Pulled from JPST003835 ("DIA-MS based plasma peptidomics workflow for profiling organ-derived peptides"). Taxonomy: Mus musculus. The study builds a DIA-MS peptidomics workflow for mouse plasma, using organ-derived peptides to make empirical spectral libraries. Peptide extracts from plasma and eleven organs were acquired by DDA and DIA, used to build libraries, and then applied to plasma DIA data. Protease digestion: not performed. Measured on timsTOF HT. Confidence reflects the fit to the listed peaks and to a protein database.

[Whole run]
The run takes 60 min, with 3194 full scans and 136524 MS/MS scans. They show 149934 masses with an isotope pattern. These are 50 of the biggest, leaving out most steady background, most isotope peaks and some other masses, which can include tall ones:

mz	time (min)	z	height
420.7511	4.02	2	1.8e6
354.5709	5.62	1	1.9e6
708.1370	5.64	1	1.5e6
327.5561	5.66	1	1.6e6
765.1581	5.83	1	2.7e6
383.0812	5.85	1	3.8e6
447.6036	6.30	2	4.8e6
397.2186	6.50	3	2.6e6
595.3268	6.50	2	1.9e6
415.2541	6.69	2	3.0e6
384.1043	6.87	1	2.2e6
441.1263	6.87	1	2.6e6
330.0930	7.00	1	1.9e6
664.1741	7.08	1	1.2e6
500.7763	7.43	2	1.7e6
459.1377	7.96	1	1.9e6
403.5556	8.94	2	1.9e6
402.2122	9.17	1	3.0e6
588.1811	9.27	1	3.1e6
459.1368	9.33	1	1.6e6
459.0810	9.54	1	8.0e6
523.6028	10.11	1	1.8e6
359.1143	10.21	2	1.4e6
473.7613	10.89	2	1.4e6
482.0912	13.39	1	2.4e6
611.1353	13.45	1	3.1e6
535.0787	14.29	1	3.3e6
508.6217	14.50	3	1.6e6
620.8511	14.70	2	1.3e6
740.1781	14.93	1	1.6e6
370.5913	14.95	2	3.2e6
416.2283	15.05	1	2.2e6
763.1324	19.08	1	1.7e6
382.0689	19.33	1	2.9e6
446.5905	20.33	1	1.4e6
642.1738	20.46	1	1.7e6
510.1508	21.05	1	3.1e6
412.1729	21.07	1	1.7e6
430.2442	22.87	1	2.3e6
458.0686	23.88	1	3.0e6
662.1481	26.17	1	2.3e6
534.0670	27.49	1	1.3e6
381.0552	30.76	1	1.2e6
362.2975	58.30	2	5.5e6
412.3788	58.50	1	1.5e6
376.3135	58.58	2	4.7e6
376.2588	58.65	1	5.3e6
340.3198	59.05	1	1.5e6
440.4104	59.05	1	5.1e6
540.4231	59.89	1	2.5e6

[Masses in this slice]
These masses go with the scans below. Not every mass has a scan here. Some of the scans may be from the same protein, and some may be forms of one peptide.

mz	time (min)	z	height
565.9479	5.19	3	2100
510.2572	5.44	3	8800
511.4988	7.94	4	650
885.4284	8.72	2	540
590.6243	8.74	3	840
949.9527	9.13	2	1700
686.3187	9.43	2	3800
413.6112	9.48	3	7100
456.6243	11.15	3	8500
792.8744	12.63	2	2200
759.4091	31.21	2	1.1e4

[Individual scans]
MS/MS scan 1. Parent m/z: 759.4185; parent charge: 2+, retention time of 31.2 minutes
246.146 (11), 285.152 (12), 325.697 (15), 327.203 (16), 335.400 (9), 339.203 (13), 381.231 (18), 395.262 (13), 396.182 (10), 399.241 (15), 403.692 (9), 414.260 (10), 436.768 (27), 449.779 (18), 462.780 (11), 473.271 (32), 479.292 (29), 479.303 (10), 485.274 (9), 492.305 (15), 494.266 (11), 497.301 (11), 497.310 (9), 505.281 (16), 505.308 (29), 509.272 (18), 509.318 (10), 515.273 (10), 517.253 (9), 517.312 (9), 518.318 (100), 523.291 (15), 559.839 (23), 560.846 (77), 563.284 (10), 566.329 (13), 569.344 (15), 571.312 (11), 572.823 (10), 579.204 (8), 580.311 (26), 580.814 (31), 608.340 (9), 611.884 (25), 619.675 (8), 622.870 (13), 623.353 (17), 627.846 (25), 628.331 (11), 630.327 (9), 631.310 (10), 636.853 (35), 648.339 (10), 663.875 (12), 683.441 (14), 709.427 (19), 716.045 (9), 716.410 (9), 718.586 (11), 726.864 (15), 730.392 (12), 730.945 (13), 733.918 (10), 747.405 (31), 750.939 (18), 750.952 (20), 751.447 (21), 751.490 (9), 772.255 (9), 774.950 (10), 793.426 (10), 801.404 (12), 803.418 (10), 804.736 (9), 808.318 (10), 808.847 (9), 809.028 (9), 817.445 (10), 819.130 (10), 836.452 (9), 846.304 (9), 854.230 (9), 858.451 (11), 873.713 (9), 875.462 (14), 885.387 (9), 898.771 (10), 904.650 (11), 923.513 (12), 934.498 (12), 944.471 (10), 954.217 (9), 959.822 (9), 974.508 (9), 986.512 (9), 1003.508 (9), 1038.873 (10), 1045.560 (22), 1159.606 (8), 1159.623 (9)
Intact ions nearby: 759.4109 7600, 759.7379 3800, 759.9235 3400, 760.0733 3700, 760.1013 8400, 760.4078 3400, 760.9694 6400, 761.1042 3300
Shortlist:
1. EIKNYVQGINLVQ, 99%
Fragment matches:
b11²⁺	636.85
y4	473.27
b6	747.41
b10²⁺ 13C	580.81
b10²⁺	580.31
b11-H2O²⁺	627.85
b9	1045.56
b9²⁺	523.29
b7	875.46
b11-NH3²⁺	628.33
b10-H2O²⁺	571.31
b7-NH3	858.45
y2	246.15
b5	648.34
b5-NH3	631.31
b4	485.27
b5-H2O	630.33
b10	1159.61

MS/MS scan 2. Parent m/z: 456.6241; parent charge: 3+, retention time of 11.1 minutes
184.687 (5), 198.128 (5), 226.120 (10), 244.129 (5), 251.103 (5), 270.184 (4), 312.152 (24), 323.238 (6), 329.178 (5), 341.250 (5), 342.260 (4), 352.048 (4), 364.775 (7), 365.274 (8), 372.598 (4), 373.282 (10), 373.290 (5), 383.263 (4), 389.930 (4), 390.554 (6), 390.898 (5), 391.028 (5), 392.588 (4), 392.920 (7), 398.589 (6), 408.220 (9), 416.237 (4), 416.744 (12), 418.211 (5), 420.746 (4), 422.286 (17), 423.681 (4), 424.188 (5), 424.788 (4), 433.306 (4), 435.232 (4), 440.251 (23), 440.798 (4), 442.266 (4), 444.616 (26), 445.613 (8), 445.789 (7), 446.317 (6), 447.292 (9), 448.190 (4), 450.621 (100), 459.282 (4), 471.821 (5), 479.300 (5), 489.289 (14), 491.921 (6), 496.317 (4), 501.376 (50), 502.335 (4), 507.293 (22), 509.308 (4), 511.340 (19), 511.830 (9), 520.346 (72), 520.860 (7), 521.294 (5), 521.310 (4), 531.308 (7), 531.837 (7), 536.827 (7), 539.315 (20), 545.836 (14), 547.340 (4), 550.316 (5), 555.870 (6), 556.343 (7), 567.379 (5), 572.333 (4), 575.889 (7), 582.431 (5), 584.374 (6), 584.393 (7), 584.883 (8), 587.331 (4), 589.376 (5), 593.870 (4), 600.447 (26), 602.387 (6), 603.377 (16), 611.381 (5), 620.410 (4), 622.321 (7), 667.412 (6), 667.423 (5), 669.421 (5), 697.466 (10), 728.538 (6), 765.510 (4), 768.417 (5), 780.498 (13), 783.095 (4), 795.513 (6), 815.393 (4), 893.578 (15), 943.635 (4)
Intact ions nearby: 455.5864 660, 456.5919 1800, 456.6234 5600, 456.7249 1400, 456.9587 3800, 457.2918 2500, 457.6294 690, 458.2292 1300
Shortlist:
1. EAKPVDKVKLIK, 99%
Fragment matches:
parent-H2O³⁺	450.62
y9²⁺	520.35
y4	501.38
y5	600.45
b3-NH3	312.15
KPVD internal	440.25
b5-H2O	507.29
PVDKV internal	539.32
y9-H2O²⁺	511.34
y7²⁺	422.29
b9-H2O²⁺	489.29
b10-H2O²⁺	545.84
y3	373.28
b4-H2O	408.22
y9-NH3²⁺	511.83
y10-NH3²⁺	575.89
y6²⁺	364.78
y10²⁺	584.39
b6-H2O	622.32
y6	728.54
PVDKVK internal	667.41
y8²⁺	471.82
b11²⁺	611.38
DK internal	244.13
b3	329.18
b7	768.42
VDKV internal	442.27
y10³⁺	389.93

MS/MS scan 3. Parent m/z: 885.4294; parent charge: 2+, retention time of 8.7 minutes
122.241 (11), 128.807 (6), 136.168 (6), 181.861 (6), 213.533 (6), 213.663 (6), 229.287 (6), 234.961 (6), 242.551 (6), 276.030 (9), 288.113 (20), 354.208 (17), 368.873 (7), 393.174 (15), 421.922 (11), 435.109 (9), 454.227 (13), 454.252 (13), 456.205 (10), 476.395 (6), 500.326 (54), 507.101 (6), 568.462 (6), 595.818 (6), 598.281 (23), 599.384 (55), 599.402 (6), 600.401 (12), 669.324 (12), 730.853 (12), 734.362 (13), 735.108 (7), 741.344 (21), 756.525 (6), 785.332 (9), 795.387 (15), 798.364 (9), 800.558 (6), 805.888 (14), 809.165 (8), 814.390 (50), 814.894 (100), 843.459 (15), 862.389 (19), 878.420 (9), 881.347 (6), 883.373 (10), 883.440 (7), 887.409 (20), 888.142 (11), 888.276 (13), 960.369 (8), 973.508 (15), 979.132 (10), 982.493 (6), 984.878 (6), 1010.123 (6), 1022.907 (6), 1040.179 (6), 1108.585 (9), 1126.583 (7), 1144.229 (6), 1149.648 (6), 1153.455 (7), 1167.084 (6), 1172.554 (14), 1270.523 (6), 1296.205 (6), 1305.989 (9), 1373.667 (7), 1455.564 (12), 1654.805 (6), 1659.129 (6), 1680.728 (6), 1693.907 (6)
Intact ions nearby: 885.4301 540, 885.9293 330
Shortlist:
1. AAPASEAAEEEDVPKQK, 90%
Fragment matches:
y5	599.38
y4	500.33
y15²⁺	814.39
b7	598.28
y7	843.46
y15-NH3²⁺	805.89
b8	669.32
b9	798.36
b12-H2O	1153.46
b13	1270.52

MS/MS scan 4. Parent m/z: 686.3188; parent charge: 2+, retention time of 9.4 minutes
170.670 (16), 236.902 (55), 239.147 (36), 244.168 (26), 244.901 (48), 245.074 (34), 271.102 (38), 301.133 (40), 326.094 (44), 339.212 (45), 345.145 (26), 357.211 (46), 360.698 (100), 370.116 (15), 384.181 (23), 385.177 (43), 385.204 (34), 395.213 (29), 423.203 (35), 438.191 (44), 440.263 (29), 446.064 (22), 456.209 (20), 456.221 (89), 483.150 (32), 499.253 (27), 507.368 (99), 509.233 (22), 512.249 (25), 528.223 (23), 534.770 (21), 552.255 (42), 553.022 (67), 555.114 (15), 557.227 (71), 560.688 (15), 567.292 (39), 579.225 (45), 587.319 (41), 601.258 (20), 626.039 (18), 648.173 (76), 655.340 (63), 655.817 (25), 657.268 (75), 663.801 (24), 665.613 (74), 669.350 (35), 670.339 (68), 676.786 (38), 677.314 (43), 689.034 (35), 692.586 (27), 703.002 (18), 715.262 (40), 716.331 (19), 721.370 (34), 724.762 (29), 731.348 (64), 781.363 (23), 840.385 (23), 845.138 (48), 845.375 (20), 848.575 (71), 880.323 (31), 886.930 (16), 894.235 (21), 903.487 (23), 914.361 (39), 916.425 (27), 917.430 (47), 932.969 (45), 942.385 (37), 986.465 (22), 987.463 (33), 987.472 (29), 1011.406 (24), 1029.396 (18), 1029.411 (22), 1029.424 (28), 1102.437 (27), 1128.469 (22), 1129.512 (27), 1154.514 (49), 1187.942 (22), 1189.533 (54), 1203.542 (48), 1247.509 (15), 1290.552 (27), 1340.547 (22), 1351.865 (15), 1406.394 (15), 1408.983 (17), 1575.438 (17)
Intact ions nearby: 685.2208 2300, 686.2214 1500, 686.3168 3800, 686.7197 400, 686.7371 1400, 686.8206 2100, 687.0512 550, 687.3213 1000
Shortlist:
1. PASEAAEEEDVPK, 90%
Fragment matches:
y11	1203.54
b5-H2O	438.19
b4	385.18
parent-H2O²⁺	677.31
b9	914.36
y7²⁺	423.20
y9	987.46
y8	916.43
y2	244.17
b10-H2O	1011.41
b6-H2O	509.23
b11	1128.47
b5	456.21
y7	845.38
b10	1029.40

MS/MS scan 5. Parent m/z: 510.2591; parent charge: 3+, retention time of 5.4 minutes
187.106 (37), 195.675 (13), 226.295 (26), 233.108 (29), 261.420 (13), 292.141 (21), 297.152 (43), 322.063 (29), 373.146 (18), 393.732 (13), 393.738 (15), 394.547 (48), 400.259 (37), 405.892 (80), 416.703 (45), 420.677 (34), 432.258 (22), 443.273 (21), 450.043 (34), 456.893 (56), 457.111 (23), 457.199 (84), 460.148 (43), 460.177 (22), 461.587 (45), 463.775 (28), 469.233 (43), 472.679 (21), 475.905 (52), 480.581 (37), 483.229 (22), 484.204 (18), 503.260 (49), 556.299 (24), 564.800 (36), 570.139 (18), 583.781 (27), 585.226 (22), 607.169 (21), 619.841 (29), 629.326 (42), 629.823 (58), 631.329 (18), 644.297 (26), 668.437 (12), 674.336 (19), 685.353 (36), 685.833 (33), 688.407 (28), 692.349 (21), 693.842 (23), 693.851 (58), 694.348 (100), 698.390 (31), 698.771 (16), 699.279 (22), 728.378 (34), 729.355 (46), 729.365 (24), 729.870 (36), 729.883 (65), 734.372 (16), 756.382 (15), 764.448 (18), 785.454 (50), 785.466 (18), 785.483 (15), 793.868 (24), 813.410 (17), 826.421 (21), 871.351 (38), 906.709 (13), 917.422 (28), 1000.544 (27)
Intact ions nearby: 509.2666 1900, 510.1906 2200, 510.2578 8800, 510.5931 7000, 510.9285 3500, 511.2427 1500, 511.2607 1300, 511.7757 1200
Shortlist:
1. AAEEEDVPKQKER, 90%
Fragment matches:
y10²⁺ 13C	629.82
y10²⁺	629.33
y9²⁺	564.80
y12²⁺ 13C	729.87
y5	688.41
y9-NH3²⁺	556.30
y12²⁺	729.37
y11²⁺	693.84
y3	432.26
y6	785.47

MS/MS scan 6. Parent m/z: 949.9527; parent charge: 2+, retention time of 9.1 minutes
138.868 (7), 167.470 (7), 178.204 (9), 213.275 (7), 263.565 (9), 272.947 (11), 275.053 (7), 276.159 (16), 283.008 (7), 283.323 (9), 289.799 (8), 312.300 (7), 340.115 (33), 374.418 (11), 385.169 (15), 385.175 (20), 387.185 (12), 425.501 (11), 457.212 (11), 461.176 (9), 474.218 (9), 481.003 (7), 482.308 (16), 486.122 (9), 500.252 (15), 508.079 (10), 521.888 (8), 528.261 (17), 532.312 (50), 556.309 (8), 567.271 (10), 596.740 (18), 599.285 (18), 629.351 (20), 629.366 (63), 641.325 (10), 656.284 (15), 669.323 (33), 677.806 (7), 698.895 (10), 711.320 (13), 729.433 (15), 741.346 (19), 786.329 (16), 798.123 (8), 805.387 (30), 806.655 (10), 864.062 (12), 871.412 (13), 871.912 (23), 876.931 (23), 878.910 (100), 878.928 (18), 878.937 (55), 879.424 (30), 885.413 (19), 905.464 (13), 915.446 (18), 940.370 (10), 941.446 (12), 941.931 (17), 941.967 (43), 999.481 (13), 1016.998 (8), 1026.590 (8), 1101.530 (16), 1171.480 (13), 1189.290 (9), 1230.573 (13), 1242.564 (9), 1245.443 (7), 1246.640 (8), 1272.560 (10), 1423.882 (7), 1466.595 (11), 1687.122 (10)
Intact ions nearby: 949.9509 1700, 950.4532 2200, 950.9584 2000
Against scan 3, the neutral mass is about 129.05 Da heavier. Recurring here: scan 3's b8. Shifted by that mass, divided by the ion's charge: scan 3's y4 to 629.37 (y5 here), y15²⁺ to 878.91 (y16²⁺ here).
Shortlist:
1. AAPASEAAEEEDVPKQKE, 90%
Fragment matches:
y16²⁺	878.91
y5	629.37
y4	532.31
b8	669.32
PASE internal	385.18
y9	1101.53
y2	276.16
PKQK internal	482.31
y10	1230.57
b12	1171.48
y3-NH3	387.19
parent-NH3²⁺	941.45
a8	641.33

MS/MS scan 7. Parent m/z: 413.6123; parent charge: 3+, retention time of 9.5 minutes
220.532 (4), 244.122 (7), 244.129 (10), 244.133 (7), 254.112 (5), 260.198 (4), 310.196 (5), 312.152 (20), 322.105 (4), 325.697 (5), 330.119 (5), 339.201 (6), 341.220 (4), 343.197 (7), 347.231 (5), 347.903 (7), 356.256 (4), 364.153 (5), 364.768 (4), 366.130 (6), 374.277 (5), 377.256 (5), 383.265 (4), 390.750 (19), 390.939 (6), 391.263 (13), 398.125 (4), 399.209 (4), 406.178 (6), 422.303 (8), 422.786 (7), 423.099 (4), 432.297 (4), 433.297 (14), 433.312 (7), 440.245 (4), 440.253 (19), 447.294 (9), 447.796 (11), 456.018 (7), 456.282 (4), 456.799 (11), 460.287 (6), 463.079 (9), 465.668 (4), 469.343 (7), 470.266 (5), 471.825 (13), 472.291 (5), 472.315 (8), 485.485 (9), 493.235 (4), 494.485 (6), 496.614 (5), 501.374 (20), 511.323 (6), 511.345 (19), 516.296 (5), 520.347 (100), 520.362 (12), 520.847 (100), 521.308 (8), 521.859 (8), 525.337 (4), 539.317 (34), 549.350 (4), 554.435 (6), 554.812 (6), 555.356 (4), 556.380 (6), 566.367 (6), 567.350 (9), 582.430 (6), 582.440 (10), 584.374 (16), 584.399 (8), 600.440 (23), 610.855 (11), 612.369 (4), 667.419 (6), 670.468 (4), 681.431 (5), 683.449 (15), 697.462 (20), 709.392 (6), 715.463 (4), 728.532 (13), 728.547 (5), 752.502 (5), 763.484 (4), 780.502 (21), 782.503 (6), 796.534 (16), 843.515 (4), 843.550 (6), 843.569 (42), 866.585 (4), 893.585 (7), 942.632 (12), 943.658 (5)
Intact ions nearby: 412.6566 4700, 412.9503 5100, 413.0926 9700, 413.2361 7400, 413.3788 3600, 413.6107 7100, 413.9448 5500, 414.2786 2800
Against scan 2, the neutral mass is about 129.04 Da lighter. Shared peaks include that scan's y4, y5, y6, y6²⁺, y8²⁺, y9²⁺ and y10²⁺.
Shortlist:
1. AKPVDKVKLIK, 99%
Fragment matches:
y9²⁺ 13C	520.85
y9²⁺	520.35
y7	843.57
PVDKV internal	539.32
y5	600.44
y4	501.37
PVD internal	312.15
y9-H2O²⁺	511.35
y8²⁺	471.83
y6	728.53
y8	942.63
y10²⁺	584.40
VDK internal	343.20
y9³⁺	347.23
y2	260.20
y6²⁺	364.77
y3-NH3	356.26

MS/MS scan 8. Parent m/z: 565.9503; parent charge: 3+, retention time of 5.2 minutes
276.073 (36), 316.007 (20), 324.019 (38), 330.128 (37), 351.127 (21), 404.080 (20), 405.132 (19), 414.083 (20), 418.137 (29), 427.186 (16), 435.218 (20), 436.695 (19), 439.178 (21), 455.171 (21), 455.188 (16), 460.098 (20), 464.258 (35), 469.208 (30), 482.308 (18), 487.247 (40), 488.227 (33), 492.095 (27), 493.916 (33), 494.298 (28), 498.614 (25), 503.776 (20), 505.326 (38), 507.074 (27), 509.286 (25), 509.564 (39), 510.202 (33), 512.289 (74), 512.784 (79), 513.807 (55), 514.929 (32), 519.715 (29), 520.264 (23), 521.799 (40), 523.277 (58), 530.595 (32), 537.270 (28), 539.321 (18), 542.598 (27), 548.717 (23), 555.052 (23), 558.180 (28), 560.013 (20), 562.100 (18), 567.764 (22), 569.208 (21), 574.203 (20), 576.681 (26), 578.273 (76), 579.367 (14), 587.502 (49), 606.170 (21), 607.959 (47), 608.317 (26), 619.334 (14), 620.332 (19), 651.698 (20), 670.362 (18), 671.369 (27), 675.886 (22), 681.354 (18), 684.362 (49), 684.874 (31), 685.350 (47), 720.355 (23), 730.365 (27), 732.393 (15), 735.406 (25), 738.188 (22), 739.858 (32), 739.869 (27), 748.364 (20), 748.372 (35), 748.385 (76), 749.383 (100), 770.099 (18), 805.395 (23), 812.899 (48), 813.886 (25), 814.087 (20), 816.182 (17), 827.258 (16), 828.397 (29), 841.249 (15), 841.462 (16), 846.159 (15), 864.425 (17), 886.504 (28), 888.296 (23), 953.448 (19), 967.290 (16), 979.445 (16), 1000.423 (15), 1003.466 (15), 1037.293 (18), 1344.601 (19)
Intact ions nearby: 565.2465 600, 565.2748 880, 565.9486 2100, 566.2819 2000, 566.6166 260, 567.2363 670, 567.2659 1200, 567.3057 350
Shortlist:
1. AEEEDVPKQKERTH, 90%
Fragment matches:
y12²⁺	748.39
y8²⁺	512.29
y13²⁺	812.90
b3	330.13
y12-NH3²⁺	739.87
b12²⁺	720.36
y8-NH3²⁺	503.78
b5	574.20
y5	670.36
y10²⁺	619.33

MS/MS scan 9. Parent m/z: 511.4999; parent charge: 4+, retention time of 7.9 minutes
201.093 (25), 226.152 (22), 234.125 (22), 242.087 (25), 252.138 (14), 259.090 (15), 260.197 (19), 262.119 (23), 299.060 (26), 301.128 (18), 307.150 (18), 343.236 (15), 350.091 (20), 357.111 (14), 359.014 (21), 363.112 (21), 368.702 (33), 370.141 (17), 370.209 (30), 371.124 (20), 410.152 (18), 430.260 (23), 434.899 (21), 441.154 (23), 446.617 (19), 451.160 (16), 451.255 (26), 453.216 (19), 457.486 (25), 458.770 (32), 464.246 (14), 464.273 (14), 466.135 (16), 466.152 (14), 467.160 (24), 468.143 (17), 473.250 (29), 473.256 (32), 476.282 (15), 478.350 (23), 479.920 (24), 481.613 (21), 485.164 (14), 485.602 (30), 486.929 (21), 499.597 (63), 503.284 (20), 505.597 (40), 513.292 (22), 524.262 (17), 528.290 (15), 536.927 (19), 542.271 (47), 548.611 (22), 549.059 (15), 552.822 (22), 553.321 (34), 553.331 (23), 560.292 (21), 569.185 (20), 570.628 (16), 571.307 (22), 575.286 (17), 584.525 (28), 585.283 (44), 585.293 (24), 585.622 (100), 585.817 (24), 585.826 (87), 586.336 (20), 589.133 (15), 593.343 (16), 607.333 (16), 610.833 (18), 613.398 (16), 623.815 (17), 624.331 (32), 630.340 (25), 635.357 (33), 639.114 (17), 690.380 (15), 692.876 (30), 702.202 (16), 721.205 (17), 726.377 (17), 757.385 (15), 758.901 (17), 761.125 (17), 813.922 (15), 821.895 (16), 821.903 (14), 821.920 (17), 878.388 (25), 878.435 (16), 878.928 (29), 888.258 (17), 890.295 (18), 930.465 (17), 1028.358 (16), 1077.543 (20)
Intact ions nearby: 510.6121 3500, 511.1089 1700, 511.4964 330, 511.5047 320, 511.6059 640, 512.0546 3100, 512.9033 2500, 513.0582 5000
Shortlist:
1. EAAEEEDVPKQKERTHF, 90%
Fragment matches:
y9²⁺	585.83
y10²⁺	635.36
y11²⁺	692.88
y7²⁺	473.25
y4	560.29
b16-H2O²⁺	930.47
y13²⁺	821.92
y8-H2O²⁺	528.29
y12²⁺	757.39
y7-H2O²⁺	464.25

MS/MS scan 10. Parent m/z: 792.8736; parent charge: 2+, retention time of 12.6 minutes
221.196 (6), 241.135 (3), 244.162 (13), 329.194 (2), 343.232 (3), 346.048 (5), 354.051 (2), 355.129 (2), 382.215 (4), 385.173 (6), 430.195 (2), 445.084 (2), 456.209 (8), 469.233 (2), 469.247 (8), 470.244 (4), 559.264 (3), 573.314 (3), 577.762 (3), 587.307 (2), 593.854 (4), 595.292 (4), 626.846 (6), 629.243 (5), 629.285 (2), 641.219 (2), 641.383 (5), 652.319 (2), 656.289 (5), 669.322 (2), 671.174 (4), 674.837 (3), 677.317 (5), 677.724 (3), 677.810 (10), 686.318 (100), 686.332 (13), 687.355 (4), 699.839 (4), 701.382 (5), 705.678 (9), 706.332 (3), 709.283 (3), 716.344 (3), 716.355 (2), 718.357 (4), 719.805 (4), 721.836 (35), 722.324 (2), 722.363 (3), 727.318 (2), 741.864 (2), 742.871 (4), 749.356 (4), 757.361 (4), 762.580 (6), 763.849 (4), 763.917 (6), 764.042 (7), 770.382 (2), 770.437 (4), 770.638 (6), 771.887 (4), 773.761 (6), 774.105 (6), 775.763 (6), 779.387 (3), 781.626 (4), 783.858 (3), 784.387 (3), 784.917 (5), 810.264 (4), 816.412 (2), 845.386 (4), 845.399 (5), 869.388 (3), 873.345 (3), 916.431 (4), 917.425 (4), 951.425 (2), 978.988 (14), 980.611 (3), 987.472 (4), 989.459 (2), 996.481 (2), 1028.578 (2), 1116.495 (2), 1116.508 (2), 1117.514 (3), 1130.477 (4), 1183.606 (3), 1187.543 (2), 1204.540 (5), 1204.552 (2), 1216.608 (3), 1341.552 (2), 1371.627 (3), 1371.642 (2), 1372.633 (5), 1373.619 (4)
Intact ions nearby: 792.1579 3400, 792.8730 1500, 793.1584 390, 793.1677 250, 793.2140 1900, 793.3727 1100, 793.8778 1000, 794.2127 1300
Against scan 4, the neutral mass is about 213.11 Da heavier. Recurring here: that scan's y2, y7, y8 and y9. Moved by the same mass: scan 4's b5 to 669.32 (b8 here).
Shortlist:
1. AAAPASEAAEEEDVPK, 99%
Fragment matches:
y13²⁺	686.32
y14²⁺	721.84
y2	244.16
y13-NH3²⁺	677.81
b6	469.25
PASEA internal	456.21
PASE internal	385.17
y13-H2O²⁺	677.32
y13 13C	1372.63
y8	916.43
y9	987.47
y7	845.39
b5	382.22
y15²⁺	757.36
y3	343.23
y13	1371.63
y10 13C	1117.51
parent-H2O²⁺	783.86
y6	716.34
b10	869.39
y10	1116.51
y5	587.31
y12-NH3²⁺	629.29
b8	669.32

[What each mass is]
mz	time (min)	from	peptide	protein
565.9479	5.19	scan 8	AEEEDVPKQKERTH	Mrpl12
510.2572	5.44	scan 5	AAEEEDVPKQKER	Mrpl12
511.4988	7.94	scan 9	EAAEEEDVPKQKERTHF	Mrpl12
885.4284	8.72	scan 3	AAPASEAAEEEDVPKQK	Mrpl12
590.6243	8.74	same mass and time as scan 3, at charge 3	AAPASEAAEEEDVPKQK	Mrpl12
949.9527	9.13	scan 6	AAPASEAAEEEDVPKQKE	Mrpl12
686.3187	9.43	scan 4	PASEAAEEEDVPK	Mrpl12
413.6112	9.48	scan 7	AKPVDKVKLIK	Mrpl12
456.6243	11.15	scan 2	EAKPVDKVKLIK	Mrpl12
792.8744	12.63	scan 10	AAAPASEAAEEEDVPK	Mrpl12
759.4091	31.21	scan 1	EIKNYVQGINLVQ	Mrpl12

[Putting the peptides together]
- Scans 1, 2, 3, 4, 5, 6, 7, 8, 9 and 10: 10 peptides of Large ribosomal subunit protein bL12m (Mrpl12, Q9DB15). These scans cover residues 111-133 and 139-163 of its 201 residues.